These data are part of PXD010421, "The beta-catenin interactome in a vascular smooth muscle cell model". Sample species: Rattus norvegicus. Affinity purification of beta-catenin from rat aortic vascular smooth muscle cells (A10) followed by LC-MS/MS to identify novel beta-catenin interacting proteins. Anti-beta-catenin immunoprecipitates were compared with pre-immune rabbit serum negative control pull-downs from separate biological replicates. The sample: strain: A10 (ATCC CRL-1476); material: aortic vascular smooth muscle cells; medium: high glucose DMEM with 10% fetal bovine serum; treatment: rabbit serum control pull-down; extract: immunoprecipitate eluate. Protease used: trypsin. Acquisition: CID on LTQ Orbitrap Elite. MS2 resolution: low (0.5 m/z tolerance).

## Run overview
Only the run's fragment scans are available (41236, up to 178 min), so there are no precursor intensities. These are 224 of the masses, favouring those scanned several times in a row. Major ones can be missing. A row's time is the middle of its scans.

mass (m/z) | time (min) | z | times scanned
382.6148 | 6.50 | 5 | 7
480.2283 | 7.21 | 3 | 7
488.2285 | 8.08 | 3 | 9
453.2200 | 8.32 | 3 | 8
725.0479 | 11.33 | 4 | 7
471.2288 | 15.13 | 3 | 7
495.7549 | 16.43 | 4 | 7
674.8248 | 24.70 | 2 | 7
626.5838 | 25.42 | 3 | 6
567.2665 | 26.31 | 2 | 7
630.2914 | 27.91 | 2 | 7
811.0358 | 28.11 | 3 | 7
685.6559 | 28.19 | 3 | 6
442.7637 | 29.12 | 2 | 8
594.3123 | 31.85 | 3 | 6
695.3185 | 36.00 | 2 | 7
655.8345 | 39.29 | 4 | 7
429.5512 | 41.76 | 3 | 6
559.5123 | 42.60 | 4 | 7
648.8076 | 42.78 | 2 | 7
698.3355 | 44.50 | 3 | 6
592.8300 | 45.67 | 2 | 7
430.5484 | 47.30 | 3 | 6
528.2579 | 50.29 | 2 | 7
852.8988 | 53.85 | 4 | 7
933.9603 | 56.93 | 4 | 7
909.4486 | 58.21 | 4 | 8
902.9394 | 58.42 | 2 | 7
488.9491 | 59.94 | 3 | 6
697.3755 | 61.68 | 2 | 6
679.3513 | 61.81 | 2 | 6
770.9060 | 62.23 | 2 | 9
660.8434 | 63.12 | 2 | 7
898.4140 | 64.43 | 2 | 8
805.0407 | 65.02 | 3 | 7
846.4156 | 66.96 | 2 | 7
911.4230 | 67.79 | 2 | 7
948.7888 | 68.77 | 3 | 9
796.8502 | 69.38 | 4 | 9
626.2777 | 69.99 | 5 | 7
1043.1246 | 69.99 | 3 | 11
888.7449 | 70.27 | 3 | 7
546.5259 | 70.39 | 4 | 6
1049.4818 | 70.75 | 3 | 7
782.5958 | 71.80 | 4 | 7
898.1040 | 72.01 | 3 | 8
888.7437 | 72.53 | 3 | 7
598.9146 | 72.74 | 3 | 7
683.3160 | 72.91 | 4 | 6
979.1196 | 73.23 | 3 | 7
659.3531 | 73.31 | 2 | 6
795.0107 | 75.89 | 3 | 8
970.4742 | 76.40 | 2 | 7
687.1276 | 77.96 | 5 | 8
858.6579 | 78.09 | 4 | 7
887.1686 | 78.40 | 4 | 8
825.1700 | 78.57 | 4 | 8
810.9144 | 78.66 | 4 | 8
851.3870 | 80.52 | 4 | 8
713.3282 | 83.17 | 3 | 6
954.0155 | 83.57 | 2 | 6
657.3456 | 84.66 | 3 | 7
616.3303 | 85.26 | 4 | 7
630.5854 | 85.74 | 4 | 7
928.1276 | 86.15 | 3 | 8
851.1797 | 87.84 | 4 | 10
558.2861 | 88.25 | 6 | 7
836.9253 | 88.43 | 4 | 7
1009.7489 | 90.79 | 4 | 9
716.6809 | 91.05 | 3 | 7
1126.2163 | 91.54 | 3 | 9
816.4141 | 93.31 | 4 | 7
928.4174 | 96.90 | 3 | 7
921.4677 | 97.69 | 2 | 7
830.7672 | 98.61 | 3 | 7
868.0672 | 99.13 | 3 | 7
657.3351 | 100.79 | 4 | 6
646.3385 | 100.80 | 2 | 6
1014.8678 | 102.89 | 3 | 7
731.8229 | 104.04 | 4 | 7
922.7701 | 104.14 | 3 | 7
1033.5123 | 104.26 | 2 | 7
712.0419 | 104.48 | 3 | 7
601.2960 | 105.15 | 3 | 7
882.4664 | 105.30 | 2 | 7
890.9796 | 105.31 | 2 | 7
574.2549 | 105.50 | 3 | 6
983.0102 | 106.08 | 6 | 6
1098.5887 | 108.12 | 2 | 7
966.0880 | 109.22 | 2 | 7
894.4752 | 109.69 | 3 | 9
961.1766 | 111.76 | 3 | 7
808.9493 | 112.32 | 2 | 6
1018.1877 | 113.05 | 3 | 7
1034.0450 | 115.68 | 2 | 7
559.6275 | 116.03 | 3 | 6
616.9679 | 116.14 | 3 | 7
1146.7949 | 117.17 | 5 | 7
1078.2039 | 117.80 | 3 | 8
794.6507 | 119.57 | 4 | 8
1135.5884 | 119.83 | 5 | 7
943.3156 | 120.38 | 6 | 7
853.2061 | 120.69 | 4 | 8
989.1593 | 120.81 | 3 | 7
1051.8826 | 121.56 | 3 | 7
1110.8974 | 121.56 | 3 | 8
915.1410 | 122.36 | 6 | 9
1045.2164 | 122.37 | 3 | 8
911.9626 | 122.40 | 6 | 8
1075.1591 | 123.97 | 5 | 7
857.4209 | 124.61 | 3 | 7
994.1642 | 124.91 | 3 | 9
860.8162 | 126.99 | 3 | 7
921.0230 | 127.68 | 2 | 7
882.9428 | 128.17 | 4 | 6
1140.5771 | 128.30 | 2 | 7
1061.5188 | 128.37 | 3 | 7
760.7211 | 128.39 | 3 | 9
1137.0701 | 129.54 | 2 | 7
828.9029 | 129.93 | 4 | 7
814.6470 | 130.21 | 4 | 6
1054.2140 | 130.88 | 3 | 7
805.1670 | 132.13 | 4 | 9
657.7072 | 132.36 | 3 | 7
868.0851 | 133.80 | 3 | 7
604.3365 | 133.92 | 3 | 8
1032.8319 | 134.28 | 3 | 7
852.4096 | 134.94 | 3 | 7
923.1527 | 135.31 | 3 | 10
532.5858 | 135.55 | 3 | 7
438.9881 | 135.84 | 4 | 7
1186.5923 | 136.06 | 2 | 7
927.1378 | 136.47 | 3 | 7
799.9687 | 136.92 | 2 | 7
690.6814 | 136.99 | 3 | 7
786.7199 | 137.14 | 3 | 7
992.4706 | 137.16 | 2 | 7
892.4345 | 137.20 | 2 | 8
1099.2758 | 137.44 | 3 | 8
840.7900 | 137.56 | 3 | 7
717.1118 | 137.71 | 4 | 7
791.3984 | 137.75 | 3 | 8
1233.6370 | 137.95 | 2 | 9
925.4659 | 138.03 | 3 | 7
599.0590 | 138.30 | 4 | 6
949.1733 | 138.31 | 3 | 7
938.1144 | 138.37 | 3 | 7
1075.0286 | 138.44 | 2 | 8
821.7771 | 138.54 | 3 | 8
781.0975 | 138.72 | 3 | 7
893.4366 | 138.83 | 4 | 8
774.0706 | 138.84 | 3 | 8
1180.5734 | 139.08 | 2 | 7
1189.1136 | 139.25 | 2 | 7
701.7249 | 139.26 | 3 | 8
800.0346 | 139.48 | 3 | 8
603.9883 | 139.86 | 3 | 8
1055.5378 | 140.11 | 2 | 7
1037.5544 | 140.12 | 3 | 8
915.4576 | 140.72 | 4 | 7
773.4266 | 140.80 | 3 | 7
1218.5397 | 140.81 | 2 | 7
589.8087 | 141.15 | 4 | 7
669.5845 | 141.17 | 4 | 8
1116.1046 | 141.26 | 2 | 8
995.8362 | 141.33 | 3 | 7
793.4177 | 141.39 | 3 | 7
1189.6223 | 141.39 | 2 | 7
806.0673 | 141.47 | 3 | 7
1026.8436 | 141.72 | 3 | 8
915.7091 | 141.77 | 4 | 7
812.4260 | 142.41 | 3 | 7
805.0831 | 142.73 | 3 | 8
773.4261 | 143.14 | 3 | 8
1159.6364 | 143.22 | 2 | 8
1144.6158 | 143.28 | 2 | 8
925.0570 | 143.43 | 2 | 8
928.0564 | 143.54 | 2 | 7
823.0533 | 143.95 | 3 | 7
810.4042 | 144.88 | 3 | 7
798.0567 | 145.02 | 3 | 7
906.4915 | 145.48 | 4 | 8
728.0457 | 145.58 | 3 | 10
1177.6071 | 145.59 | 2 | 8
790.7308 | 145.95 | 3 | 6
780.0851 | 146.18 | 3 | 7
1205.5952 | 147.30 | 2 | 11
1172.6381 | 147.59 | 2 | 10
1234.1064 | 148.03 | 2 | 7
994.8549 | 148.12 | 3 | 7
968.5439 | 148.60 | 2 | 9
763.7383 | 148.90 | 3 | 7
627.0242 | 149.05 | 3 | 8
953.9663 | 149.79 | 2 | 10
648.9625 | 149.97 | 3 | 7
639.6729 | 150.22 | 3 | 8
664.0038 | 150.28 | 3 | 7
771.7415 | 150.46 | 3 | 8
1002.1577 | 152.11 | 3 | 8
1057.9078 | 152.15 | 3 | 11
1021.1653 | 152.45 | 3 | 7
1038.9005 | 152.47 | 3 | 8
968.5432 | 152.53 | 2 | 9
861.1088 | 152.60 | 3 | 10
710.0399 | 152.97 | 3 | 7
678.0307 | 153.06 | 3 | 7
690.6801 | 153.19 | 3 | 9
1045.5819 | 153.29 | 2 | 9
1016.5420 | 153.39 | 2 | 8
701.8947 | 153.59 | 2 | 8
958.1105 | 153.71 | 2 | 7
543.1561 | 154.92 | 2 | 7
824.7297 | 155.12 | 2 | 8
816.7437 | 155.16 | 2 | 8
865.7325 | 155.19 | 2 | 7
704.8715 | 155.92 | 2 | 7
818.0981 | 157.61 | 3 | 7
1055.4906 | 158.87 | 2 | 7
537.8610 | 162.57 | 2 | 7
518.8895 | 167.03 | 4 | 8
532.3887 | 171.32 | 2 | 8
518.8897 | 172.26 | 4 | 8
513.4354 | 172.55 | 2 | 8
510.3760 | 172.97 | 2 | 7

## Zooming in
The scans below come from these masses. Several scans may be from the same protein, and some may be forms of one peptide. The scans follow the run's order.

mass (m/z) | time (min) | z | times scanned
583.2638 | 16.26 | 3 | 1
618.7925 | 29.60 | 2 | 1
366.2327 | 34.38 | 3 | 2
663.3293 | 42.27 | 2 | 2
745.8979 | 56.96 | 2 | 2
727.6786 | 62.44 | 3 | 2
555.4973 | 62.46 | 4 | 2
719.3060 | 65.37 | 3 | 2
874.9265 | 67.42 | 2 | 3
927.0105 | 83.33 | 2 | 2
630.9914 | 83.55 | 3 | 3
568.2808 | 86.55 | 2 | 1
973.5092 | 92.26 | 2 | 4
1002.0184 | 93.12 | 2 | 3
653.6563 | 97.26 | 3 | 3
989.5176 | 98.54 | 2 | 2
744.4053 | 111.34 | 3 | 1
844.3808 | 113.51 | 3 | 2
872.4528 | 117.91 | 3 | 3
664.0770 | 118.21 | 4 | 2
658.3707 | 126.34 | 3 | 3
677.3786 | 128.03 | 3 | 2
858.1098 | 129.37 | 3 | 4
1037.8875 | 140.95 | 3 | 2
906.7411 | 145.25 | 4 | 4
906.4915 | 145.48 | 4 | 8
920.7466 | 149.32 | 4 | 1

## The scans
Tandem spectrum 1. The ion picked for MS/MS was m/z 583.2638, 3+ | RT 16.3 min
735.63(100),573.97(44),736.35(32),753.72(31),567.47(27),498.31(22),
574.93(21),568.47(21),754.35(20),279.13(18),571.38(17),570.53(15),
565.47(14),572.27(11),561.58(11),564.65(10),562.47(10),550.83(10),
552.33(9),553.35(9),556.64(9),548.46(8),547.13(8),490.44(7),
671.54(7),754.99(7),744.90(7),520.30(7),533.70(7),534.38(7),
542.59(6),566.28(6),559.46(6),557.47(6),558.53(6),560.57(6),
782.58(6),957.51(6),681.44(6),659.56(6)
Leading candidate: [Carbamidomethyl]-AISVHSTPEGC[Carbamidomethyl]SSAC[Carbamidomethyl]K
P(correct): 25%
Other contenders: AISVH[Carbamidomethyl]STPEGC[Carbamidomethyl]SSAC[Carbamidomethyl]K, 10%
Positional isomers that this scan does not fully resolve.
Peak identities (first sequence): b9(2+) (490.44), y9(2+) (498.31), y5-18 (534.38), y5 (552.33), b5 (565.47), b5 M+1 (566.28), b7-18 (735.63), y14-18(2+) (744.90), y14(2+) or b7 (753.72)

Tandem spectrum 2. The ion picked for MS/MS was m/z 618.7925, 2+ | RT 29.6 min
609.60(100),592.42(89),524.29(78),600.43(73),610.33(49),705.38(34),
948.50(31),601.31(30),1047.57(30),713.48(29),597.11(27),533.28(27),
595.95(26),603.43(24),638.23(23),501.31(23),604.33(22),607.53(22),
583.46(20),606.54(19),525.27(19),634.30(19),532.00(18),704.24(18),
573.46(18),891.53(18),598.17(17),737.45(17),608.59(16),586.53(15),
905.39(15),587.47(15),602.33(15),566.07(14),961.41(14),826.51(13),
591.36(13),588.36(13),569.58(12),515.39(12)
Leading candidate: [Acetyl]-M[Oxidation]VGGEATSAVEK
P(correct): 99%
Peak identities: y11(2+) (524.29), y5 (533.28), prec-18(2+) (609.60), y6 (634.30), b7 (704.24), y7 (705.38), y9 (891.53), y10 (948.50), b10 (961.41), y11 (1047.57)

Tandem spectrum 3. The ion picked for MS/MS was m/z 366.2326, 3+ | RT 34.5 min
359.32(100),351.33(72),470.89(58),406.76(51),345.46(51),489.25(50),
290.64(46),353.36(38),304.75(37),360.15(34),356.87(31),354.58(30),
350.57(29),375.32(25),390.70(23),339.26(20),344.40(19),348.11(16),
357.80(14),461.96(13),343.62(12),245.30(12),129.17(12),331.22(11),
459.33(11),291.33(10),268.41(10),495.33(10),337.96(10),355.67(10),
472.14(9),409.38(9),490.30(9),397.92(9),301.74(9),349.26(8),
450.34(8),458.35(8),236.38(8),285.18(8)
Leading candidate: [Carbamidomethyl]-VKPLLNSIR
P(correct): 65%
Peak identities: a1 (129.17), y4(2+) (245.30), b2 (285.18), y5(2+) (301.74), b5(2+) (304.75), y3 (375.32), y7(2+) (406.76), b8(2+) or y8-18(2+) (461.96), y8(2+) (470.89), y4 (489.25), y4 M+1 (490.30), b4 (495.33)

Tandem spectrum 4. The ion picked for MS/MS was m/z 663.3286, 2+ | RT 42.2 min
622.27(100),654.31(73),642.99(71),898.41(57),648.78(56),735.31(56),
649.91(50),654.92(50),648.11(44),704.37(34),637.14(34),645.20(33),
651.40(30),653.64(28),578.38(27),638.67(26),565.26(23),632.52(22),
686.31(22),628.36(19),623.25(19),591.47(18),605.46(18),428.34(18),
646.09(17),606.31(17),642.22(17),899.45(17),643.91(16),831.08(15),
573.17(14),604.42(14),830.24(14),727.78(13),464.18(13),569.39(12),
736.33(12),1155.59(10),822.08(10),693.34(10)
Leading candidate: VASGLYLGTC[Carbamidomethyl]ER
P(correct): 99%
Peak identities: b5 (428.34), y3 (464.18), y4 (565.26), y10-18(2+) (569.39), y10(2+) (578.38), b6 (591.47), y5 (622.27), y5 M+1 (623.25), prec-18(2+) (654.31), b7-18 (686.31), b7 (704.37), y6 (735.31), y6 M+1 (736.33), y7 (898.41), y7 M+1 (899.45), y10 (1155.59)

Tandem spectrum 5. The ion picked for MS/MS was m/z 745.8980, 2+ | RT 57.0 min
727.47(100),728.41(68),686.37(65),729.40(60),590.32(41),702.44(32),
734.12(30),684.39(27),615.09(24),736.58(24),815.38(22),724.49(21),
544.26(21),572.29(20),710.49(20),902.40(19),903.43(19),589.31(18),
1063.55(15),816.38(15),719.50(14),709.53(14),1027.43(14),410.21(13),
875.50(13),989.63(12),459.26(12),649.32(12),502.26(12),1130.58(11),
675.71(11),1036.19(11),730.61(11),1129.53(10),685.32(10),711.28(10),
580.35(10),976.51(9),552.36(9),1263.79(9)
Leading candidate: [Carbamidomethyl]-AVSISTEPPTYLR
P(correct): 70%
Peak identities: b4-18 (410.21), y4 (552.36), y5 (649.32), b7-18 (727.47), y7 (875.50), y8 (976.51), y9 (1063.55), y11 (1263.79)

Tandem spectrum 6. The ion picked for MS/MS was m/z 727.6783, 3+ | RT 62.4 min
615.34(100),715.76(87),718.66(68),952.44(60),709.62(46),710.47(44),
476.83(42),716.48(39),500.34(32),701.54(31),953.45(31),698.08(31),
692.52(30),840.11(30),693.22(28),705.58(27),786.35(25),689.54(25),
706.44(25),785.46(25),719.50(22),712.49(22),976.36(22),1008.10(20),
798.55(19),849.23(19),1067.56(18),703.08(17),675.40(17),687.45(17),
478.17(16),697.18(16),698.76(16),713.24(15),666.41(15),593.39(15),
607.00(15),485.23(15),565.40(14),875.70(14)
Leading candidate: IGGDAATTVNNNTPDFGFGGQK
P(correct): 90%
Peak identities: y9(2+) (476.83), b6 (485.23), y6 (593.39), b13(2+) (615.34), b8 (687.45), y13(2+) (698.08), b15-18(2+) (712.49), b9 (786.35), y15(2+) (798.55), y16(2+) (849.23), y9 (952.44), y9 M+1 (953.45)

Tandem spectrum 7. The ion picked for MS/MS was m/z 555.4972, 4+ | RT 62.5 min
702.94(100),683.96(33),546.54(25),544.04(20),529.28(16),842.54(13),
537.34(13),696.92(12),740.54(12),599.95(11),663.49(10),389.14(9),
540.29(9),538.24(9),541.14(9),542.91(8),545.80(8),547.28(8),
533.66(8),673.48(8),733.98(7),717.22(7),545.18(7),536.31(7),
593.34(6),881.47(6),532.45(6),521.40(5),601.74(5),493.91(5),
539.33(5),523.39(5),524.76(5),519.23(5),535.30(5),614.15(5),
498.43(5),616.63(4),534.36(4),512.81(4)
Leading candidate: IGGDAATTVNNNTPDFGFGGQK plus a calcium ion in place of two protons (+37.947 Da), site not determined
P(correct): 40%
Peak identities: y4 (389.14), y5 (536.31), y10(2+) (546.54), y6 (593.34), y13(2+) (717.22), y7 or b15(2+) (740.54), b17(2+) (842.54)

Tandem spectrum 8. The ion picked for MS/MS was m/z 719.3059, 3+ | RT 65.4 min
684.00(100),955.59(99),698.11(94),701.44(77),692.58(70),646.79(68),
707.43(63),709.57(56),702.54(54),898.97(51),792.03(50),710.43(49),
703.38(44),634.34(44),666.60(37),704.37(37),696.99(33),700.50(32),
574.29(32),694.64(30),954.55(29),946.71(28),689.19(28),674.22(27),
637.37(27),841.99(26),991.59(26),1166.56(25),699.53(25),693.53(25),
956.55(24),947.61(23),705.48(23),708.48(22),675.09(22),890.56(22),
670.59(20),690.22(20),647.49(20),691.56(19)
Leading candidate: FVINYDYPNSSEDYVHR with a calcium ion in place of two protons (+37.947 Da) (unlocalised)
P(correct): 90%
Peak identities: y4 (574.29), b5 (637.37), y16(3+) (670.59), y11(2+) (684.00), y5 (689.19), b13(2+) (792.03), y13(2+) (841.99), y14(2+) (898.97), y15(2+) (955.59), b16(2+) (991.59)

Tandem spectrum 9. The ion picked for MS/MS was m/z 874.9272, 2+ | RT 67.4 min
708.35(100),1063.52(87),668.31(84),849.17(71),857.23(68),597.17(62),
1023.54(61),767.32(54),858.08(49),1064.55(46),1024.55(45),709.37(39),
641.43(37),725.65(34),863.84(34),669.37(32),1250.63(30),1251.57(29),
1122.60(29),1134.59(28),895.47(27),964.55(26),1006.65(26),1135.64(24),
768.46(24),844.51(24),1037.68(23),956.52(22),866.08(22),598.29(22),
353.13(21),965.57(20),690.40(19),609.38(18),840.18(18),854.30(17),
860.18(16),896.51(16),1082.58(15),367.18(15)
Leading candidate: E[Carbamidomethyl]LAQQVQQVADDYGK
P(correct): 40%
Other contenders: [Carbamidomethyl]-ELAQQVQQVADDYGK, 20%
Positional isomers that this scan does not fully resolve.
Peak identities (first sequence): b3-18 (353.13), y3 (367.18), y5 (597.17), y5 M+1 (598.29), b5-18 (609.38), y6 (668.31), y6 M+1 (669.37), b6-18 (708.35), b6-18 M+1 (709.37), y13(2+) (725.65), y7 (767.32), y7 M+1 (768.46), prec-18(2+) (866.08), y8 (895.47), y8 M+1 (896.51), b8-18 (964.55), b8-18 M+1 (965.57), y9 (1023.54), y9 M+1 (1024.55), y10 (1122.60), b10-18 (1134.59), y11 (1250.63), y11 M+1 (1251.57)

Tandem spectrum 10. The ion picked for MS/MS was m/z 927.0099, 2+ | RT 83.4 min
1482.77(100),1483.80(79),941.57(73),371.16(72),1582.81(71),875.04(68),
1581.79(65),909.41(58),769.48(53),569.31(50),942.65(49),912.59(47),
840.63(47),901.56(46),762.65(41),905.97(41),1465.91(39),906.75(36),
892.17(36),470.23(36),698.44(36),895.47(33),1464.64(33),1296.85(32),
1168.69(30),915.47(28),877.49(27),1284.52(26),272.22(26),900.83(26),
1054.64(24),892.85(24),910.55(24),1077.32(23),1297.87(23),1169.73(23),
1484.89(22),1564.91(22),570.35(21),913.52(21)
Leading candidate: TVNELQNLTAAEVVVPR
P(correct): 99%
Peak identities: y2 (272.22), y3 (371.16), y4 (470.23), y5 (569.31), y5 M+1 (570.35), y6 (698.44), y7 (769.48), y8 (840.63), b8 (912.59), b8 M+1 (913.52), y9 (941.57), y9 M+1 (942.65), y10 (1054.64), y11 (1168.69), y11 M+1 (1169.73), b12 (1284.52), y12 (1296.85), y12 M+1 (1297.87), b14 (1482.77), b14 M+1 (1483.80), b15-17 (1564.91), b15 (1581.79), b15 M+1 (1582.81)

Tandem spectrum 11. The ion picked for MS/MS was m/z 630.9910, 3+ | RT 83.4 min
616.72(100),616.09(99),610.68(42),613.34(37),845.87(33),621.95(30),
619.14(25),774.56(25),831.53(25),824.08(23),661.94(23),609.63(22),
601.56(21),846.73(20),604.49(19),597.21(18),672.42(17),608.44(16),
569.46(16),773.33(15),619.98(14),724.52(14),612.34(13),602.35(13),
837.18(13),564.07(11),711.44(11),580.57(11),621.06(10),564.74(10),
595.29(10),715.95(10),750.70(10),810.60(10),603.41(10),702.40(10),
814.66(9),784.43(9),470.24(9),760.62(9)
Leading candidate: no reliable match

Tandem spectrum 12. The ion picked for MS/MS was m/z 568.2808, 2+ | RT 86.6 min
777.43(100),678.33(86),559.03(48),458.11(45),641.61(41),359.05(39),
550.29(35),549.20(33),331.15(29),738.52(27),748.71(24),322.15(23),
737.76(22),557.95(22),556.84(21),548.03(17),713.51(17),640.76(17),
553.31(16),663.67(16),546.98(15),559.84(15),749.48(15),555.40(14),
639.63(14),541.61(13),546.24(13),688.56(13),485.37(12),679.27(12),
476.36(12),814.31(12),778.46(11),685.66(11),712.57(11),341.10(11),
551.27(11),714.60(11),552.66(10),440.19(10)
Leading candidate: D[Carbamidomethyl]WVLNEFR
P(correct): 25%
Other contenders: [Carbamidomethyl]-DWVLNEFR, 20%
Positional isomers that this scan does not fully resolve.
Peak identities (first sequence): y2 (322.15), a2 (331.15), b2-18 (341.10), b2 (359.05), b3-18 (440.19), b3 (458.11), b4-18 (553.31), prec-18(2+) (559.03), y5 (678.33), y5 M+1 (679.27), y6 (777.43), y6 M+1 (778.46), b6 (814.31)

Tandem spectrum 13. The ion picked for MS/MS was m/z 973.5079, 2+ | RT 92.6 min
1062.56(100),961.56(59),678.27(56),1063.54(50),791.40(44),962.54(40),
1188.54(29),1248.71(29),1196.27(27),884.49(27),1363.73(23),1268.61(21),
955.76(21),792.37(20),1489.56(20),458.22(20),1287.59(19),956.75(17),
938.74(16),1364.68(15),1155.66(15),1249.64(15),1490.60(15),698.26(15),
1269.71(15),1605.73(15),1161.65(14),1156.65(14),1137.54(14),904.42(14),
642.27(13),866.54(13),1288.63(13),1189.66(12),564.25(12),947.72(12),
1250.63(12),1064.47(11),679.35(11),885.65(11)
Leading candidate: LQVELDSVTGLLNQSDSK
P(correct): 99%
Peak identities: y5 (564.25), y6 (678.27), y6 M+1 (679.35), b6 (698.26), y7 (791.40), y7 M+1 (792.37), b8-18 (866.54), b8 (884.49), b8 M+1 (885.65), y8 (904.42), y9 (961.56), y9 M+1 (962.54), y10 (1062.56), y10 M+1 (1063.54), b11-18 (1137.54), b11 (1155.66), b11 M+1 (1156.65), y11 (1161.65), y12 (1248.71), y12 M+1 (1249.64), b12 (1268.61), b12 M+1 (1269.71), y13 (1363.73), y13 M+1 (1364.68), y15 (1605.73)

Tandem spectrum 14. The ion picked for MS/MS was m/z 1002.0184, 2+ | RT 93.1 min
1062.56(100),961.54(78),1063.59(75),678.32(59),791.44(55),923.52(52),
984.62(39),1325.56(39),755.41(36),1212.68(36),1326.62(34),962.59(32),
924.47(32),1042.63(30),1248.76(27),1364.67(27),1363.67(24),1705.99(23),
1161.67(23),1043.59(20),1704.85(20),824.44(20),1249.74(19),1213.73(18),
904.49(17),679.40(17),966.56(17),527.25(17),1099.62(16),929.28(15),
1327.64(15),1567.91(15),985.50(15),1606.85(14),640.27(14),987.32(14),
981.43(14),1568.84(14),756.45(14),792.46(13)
Against scan 13, the neutral mass is about 57.02 Da heavier. Shared peaks include scan 13's y6, y7, y8, y9, y10, y11, y12 and y13. Moved by the same mass: scan 13's b6 to 755.41, b11 to 1212.68.
Leading candidate: [Carbamidomethyl]-LQVELDSVTGLLNQSDSK
P(correct): 75%
Peak identities: b4 (527.25), b5 (640.27), y6 (678.32), y6 M+1 (679.40), b6 (755.41), b6 M+1 (756.45), y7 (791.44), y7 M+1 (792.46), b7-18 (824.44), y8 (904.49), b8-18 (923.52), b8-18 M+1 (924.47), y9 (961.54), y9 M+1 (962.59), b9 (1042.63), b9 M+1 (1043.59), y10 (1062.56), y10 M+1 (1063.59), b10 (1099.62), y11 (1161.67), b11 (1212.68), b11 M+1 (1213.73), y12 (1248.76), y12 M+1 (1249.74), y13 (1363.67), b14 (1567.91), b14 M+1 (1568.84), y16 (1704.85), y16 M+1 (1705.99)

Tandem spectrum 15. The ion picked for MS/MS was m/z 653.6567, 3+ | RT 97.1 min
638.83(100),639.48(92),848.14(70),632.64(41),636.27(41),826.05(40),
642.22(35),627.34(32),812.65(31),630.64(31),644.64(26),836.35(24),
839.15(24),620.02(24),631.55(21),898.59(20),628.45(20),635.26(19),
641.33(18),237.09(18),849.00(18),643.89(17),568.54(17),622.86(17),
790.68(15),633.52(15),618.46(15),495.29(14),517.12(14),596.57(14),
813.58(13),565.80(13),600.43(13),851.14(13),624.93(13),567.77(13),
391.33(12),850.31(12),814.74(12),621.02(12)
Leading candidate: TYAFSENPLPTVEIAIR with a calcium ion in place of two protons (+37.947 Da) (unlocalised)
P(correct): 30%
Peak identities: a2 (237.09), b11(2+) (630.64), y14(2+) (812.65), b15(2+) (836.35), y15(2+) (848.14), b7 (851.14), y8 (898.59)

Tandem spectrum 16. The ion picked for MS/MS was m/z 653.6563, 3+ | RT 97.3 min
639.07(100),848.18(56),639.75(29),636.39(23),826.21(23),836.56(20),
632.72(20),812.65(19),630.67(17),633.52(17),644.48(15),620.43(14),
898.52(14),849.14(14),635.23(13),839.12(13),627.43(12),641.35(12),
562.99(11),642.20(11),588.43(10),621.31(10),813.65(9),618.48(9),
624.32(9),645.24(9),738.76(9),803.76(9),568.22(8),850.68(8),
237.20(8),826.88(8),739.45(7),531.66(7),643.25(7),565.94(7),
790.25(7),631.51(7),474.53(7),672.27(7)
Leading candidate: TYAFSENPLPTVEIAIR + a calcium ion in place of two protons (+37.947 Da) (site open)
P(correct): 40%
Peak identities: a2 (237.20), y5 (639.07), y13(2+) (738.76), y14(2+) (812.65), b15(2+) (836.56), y15(2+) (848.18)

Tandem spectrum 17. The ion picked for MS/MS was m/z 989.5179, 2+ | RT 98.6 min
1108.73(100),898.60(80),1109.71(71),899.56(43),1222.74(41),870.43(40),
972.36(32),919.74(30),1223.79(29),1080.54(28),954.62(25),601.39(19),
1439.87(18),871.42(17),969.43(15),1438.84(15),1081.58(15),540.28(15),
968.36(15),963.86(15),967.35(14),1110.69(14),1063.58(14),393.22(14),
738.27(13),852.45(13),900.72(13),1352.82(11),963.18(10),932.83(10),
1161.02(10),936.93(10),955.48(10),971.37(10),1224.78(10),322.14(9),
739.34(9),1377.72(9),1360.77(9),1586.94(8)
Leading candidate: [Carbamidomethyl]-TYAFSENPLPTVEIAIR
P(correct): 70%
Peak identities: b2 (322.14), b3 (393.22), b4 (540.28), y5 (601.39), b6-18 (738.27), b7-18 (852.45), b7 (870.43), b7 M+1 (871.42), y8 (898.60), y8 M+1 (899.56), b8 (967.35), b9-17 (1063.58), b9 (1080.54), b9 M+1 (1081.58), y10 (1108.73), y10 M+1 (1109.71), y11 (1222.74), y11 M+1 (1223.79), b12-17 (1360.77), b12 (1377.72), y13 (1438.84)

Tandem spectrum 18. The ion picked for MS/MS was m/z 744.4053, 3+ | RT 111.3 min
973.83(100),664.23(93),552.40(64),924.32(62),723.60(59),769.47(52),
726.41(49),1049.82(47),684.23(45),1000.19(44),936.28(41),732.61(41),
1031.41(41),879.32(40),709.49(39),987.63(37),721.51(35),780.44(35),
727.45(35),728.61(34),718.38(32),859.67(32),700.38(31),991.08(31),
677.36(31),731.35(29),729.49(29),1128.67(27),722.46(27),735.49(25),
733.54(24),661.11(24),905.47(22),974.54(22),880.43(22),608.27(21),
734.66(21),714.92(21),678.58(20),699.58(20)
Leading candidate: [Carbamidomethyl]-LDVEFKPLEPDGILLFSGGK
P(correct): 40%
Peak identities: y11(2+) (552.40), y6 (608.27), b12(2+) (699.58), y7 (721.51), y16(2+) (859.67), y17(2+) (924.32), y18(2+) (973.83), y19(2+) (1031.41), b9 (1128.67)

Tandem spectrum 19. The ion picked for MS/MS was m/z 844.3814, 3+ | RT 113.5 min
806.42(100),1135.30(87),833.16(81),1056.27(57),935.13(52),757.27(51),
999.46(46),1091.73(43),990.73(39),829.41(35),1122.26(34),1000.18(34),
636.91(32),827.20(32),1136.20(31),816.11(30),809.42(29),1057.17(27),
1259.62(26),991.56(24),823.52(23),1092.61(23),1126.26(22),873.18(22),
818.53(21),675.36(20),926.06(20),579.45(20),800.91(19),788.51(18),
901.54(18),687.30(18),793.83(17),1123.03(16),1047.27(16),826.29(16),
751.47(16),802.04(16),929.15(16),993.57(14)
Leading candidate: DFSALESQLQDTQELLQEENR + a potassium ion in place of a proton (+37.956 Da) (site open)
P(correct): 90%
Peak identities: b11(2+) (636.91), y5 (675.36), b12(2+) (687.30), b13(2+) (751.47), y6 (788.51), b14(2+) (816.11), y13-18(2+) (818.53), y13(2+) (827.20), y7 (901.54), y15-18(2+) (926.06), b16(2+) (929.15), y15(2+) (935.13), y16(2+) (999.46), y17(2+) (1056.27), y18(2+) (1091.73), b19(2+) (1122.26), y19(2+) (1135.30), y10 (1259.62)

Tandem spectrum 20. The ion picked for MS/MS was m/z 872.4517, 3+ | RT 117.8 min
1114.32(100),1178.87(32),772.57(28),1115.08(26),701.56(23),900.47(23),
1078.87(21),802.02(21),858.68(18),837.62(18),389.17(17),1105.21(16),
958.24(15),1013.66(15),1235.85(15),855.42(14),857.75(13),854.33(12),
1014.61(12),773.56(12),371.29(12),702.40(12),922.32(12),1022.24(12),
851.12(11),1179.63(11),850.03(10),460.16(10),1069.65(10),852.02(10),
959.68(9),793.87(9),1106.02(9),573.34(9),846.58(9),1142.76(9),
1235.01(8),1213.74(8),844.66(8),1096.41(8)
Leading candidate: KLEGDSTDLSDQIAELQAQIAELK
P(correct): 99%
Peak identities: b3 (371.29), y3 (389.17), y4 (460.16), y5 (573.34), y6 (701.56), y6 M+1 (702.40), y7 (772.57), y7 M+1 (773.56), b15(2+) (802.02), b8 (846.58), b16(2+) (858.68), y8 (900.47), b18(2+) (958.24), b9 (959.68), y9 (1013.66), y9 M+1 (1014.61), b19(2+) (1022.24), b20-18(2+) (1069.65), b20(2+) (1078.87), b21-18(2+) (1105.21), b21(2+) (1114.32), y10 (1142.76), b22(2+) (1178.87), y11 (1213.74)

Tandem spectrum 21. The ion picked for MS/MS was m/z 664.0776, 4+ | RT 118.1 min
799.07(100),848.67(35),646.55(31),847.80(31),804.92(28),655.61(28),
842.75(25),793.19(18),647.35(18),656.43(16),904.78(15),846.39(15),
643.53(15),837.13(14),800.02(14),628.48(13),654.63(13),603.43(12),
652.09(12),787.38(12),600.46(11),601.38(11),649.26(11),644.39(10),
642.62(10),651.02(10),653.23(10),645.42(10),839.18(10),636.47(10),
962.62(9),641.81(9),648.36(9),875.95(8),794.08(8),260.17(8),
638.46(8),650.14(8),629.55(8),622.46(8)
Leading candidate: KLEGDSTDLSDQIAELQAQIAELK with a calcium ion in place of two protons (+37.947 Da); the site is not settled
P(correct): 40%
Peak identities: y2 (260.17), b11(2+) (600.46), b8 (846.39), y15(2+) (847.80), y16(2+) (904.78)

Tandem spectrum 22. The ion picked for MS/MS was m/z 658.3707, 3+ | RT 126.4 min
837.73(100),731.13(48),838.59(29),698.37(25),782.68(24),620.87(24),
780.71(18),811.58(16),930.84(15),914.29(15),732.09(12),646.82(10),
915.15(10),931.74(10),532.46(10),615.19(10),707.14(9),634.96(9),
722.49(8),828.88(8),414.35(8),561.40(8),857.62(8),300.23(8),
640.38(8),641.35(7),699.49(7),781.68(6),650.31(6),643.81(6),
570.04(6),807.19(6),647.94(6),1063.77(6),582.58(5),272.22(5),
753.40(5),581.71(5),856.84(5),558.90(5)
Leading candidate: IWNVHSVLNVLHSLVDK
P(correct): 99%
Peak identities: a2 (272.22), b2 (300.23), b3 (414.35), b9(2+) (532.46), y15(3+) (558.90), y5 (561.40), y16(3+) (620.87), b5 (650.31), y6 (698.37), y6 M+1 (699.49), b12(2+) (707.14), y13(2+) (731.13), y14(2+) (780.71), b14(2+) (807.19), y7 (811.58), y15(2+) (837.73), b15(2+) (856.84), b16(2+) (914.29), y16(2+) (930.84), b9 (1063.77)

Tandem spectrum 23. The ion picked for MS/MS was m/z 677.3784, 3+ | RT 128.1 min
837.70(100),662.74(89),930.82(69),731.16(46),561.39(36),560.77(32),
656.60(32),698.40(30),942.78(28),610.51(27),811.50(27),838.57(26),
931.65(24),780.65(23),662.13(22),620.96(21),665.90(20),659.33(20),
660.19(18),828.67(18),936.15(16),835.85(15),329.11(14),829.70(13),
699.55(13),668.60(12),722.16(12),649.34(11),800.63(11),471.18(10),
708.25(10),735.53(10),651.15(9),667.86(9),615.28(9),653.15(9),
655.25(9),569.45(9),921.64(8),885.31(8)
Relative to scan 22, the neutral mass is about 57.02 Da heavier. Shared peaks include that scan's y5, y6, y7, y13(2+), y14(2+), y15(2+), y16(2+) and y16(3+). Shifted by that mass, divided by the ion's charge: scan 22's b3 to 471.18, b9(2+) to 560.77, b12(2+) to 735.53, b14(2+) to 835.85, b15(2+) to 885.31.
Leading candidate: [Carbamidomethyl]-IWNVHSVLNVLHSLVDK
P(correct): 80%
Peak identities: b3 (471.18), b9(2+) (560.77), y5 (561.39), y10(2+) (569.45), y16(3+) (620.96), y12(2+) (662.74), y6 (698.40), y6 M+1 (699.55), y13(2+) (731.16), b12(2+) (735.53), y14(2+) (780.65), y7 (811.50), b14(2+) (835.85), y15(2+) (837.70), b15(2+) (885.31), y16(2+) (930.82), b16(2+) (942.78)

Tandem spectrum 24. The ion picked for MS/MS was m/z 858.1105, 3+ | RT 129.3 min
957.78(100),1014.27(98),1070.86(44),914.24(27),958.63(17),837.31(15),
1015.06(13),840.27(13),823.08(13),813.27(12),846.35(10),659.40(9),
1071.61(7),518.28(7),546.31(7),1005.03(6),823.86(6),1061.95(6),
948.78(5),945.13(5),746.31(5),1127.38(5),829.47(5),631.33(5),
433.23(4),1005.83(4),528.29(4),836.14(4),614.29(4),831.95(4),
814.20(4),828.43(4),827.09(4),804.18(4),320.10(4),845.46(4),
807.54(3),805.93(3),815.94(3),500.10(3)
Leading candidate: N[Deamidated]GFLLLSDSNTTVLGGEVEHLIDK
P(correct): 85%
Peak identities: b3 (320.10), b4 (433.23), a5 (518.28), b5-18 (528.29), b5 (546.31), b6 (659.40), y15(2+) (813.27), y17(2+) (914.24), y18(2+) (957.78), y19-18(2+) (1005.03), y19(2+) (1014.27), y20(2+) (1070.86)

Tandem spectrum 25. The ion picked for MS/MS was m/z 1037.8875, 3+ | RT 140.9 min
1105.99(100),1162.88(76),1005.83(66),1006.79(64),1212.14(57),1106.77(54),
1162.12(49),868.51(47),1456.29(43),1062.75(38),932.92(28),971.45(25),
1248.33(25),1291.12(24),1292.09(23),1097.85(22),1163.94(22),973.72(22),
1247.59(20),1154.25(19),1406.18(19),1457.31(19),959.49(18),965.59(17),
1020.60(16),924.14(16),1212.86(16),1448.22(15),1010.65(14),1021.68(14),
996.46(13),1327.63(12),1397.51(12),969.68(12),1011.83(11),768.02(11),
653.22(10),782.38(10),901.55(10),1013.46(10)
Leading candidate: SITNDSAVLSLFQSINSTHPQLLELLN[Deamidated]R
P(correct): 35%
Other contenders: SITNDSAVLSLFQSIN[Deamidated]STHPQLLELLNR, 30%; SITNDSAVLSLFQSINSTHPQ[Deamidated]LLELLNR, 20%
Positional isomers that this scan does not fully resolve.
Peak identities (first sequence): y15(2+) (868.51), b9 (901.55), y16(2+) (932.92), b10-17 or y26(3+) (971.45), y17(2+) (1005.83), y18(2+) (1062.75), y19(2+) (1105.99), y20(2+) (1162.88), y21(2+) (1212.14), y22(2+) (1247.59), y23(2+) (1291.12), y25(2+) (1406.18), y26(2+) (1456.29)

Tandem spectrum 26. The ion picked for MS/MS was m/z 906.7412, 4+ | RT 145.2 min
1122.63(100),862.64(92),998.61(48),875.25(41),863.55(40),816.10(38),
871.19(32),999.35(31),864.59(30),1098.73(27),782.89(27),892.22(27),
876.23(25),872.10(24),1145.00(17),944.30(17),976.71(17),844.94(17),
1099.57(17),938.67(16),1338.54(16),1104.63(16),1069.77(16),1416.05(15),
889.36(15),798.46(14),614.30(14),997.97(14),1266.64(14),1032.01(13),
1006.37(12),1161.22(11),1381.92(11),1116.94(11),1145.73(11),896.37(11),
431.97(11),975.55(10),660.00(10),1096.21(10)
Leading candidate: C[Carbamidomethyl]VASNVYGVAQSVVNLIVHGPPTVSVLPEGPVHVK via the M+1 peak
P(correct): 80%
Peak identities: y8(2+) (431.97), b6-17 (614.30), y8 (862.64), y8 M+1 (863.55), y17(2+) (875.25), y26(3+) (892.22), y9 (975.55), y29(3+) (998.61), b19(2+) (1006.37), y22(2+) (1145.00)

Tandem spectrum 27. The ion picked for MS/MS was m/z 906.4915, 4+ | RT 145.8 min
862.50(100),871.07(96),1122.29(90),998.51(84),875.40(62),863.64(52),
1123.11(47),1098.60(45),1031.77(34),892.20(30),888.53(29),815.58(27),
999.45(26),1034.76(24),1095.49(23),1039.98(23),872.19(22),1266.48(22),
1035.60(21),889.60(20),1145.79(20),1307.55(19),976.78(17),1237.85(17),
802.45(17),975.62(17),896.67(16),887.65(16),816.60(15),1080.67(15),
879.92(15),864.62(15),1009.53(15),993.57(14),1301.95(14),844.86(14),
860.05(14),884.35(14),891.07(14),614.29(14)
Leading candidate: C[Carbamidomethyl]VASNVYGVAQSVVNLIVHGPPTVSVLPEGPVHVK
P(correct): 90%
Peak identities: b6-17 (614.29), y8 (862.50), y8 M+1 (863.64), y17(2+) (875.40), y9 (975.62), y29(3+) (998.51), b20(2+) (1034.76), y21(2+) (1095.49), y32(3+) (1098.60), y33(3+) (1122.29), y24(2+) (1237.85), y25(2+) (1301.95)

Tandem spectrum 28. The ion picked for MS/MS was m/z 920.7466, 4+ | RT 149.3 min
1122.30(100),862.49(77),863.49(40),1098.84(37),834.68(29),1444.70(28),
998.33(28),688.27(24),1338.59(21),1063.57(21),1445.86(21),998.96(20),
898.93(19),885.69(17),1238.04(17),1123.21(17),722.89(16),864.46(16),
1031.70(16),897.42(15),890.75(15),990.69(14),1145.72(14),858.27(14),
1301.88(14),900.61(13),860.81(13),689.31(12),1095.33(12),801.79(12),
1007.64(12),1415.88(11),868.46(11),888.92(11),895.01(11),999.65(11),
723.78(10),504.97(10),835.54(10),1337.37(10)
Leading candidate: [Carbamidomethyl]-C[Carbamidomethyl]VASNVYGVAQSVVNLIVHGPPTVSVLPEGPVHVK
P(correct): 30%
Peak identities: b6 (688.27), b6 M+1 (689.31), y8 (862.49), y8 M+1 (863.49), y25(3+) (868.46), y29(3+) (998.33), b9 (1007.64), y21(2+) (1095.33), y33(3+) (1122.30), b33(3+) (1145.72), y24(2+) (1238.04), y25(2+) (1301.88), y26(2+) (1337.37)

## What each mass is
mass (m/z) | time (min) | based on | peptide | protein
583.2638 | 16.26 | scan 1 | [Carbamidomethyl]-AISVHSTPEGC[Carbamidomethyl]SSAC[Carbamidomethyl]K (only a guess) | Igf2bp1, if the peptide is right
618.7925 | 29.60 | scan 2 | [Acetyl]-M[Oxidation]VGGEATSAVEK | Cdkn2aipnl
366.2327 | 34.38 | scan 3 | [Carbamidomethyl]-VKPLLNSIR (uncertain) | Myh9, if the peptide is right
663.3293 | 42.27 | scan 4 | VASGLYLGTC[Carbamidomethyl]ER | Hspg2
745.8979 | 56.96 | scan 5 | [Carbamidomethyl]-AVSISTEPPTYLR (uncertain) | Smarcb1, if the peptide is right
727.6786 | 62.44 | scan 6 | IGGDAATTVNNNTPDFGFGGQK | Khsrp
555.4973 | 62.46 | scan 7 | IGGDAATTVNNNTPDFGFGGQK, carrying a calcium ion in place of two protons (+37.947 Da) at an undetermined site (only a guess) | Khsrp, if the peptide is right
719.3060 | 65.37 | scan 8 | FVINYDYPNSSEDYVHR plus a calcium ion in place of two protons (+37.947 Da), site not determined | Ddx17
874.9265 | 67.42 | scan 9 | E[Carbamidomethyl]LAQQVQQVADDYGK (only a guess) | Ddx17, if the peptide is right
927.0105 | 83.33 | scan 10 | TVNELQNLTAAEVVVPR | Igf2bp1
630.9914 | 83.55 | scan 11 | unknown | -
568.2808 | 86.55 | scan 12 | D[Carbamidomethyl]WVLNEFR (only a guess) | Ddx17, if the peptide is right
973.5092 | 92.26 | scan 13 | LQVELDSVTGLLNQSDSK | Myh9
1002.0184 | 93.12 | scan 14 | [Carbamidomethyl]-LQVELDSVTGLLNQSDSK (uncertain) | Myh9, if the peptide is right
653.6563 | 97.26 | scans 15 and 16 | TYAFSENPLPTVEIAIR + a calcium ion in place of two protons (+37.947 Da) (site open) (only a guess) | Smarcb1, if the peptide is right
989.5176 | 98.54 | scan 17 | [Carbamidomethyl]-TYAFSENPLPTVEIAIR (uncertain) | Smarcb1, if the peptide is right
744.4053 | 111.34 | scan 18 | [Carbamidomethyl]-LDVEFKPLEPDGILLFSGGK (only a guess) | Hspg2, if the peptide is right
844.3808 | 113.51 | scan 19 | DFSALESQLQDTQELLQEENR with a potassium ion in place of a proton (+37.956 Da) (unlocalised) | Myh9
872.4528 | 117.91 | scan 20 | KLEGDSTDLSDQIAELQAQIAELK | Myh9
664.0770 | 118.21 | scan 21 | KLEGDSTDLSDQIAELQAQIAELK plus a calcium ion in place of two protons (+37.947 Da), site not determined (only a guess) | Myh9, if the peptide is right
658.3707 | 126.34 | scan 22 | IWNVHSVLNVLHSLVDK | Eif3l
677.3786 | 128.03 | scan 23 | [Carbamidomethyl]-IWNVHSVLNVLHSLVDK (uncertain) | Eif3l, if the peptide is right
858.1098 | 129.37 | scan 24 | N[Deamidated]GFLLLSDSNTTVLGGEVEHLIDK | Tdrd3
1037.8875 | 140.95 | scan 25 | SITNDSAVLSLFQSINSTHPQLLELLN[Deamidated]R (only a guess) | Hgs, if the peptide is right
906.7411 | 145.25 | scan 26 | C[Carbamidomethyl]VASNVYGVAQSVVNLIVHGPPTVSVLPEGPVHVK via the M+1 peak (uncertain) | Hspg2, if the peptide is right
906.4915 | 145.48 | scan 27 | C[Carbamidomethyl]VASNVYGVAQSVVNLIVHGPPTVSVLPEGPVHVK | Hspg2
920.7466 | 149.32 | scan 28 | [Carbamidomethyl]-C[Carbamidomethyl]VASNVYGVAQSVVNLIVHGPPTVSVLPEGPVHVK (only a guess) | Hspg2, if the peptide is right

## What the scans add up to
- Scans 4 and 27: 2 peptides of Heparan sulfate proteoglycan 2 (Hspg2, F1LTJ5). These scans cover residues 1163-1174 and 3104-3138 of its 4408 residues. Scans 18, 26 and 28 may belong here too.
- Scans 13, 19 and 20: 3 peptides of Myosin-9 (Myh9, Q62812). These scans cover residues 1052-1075, 1278-1295 and 1302-1322 of its 1961 residues. Scans 3, 14 and 21 may belong here too.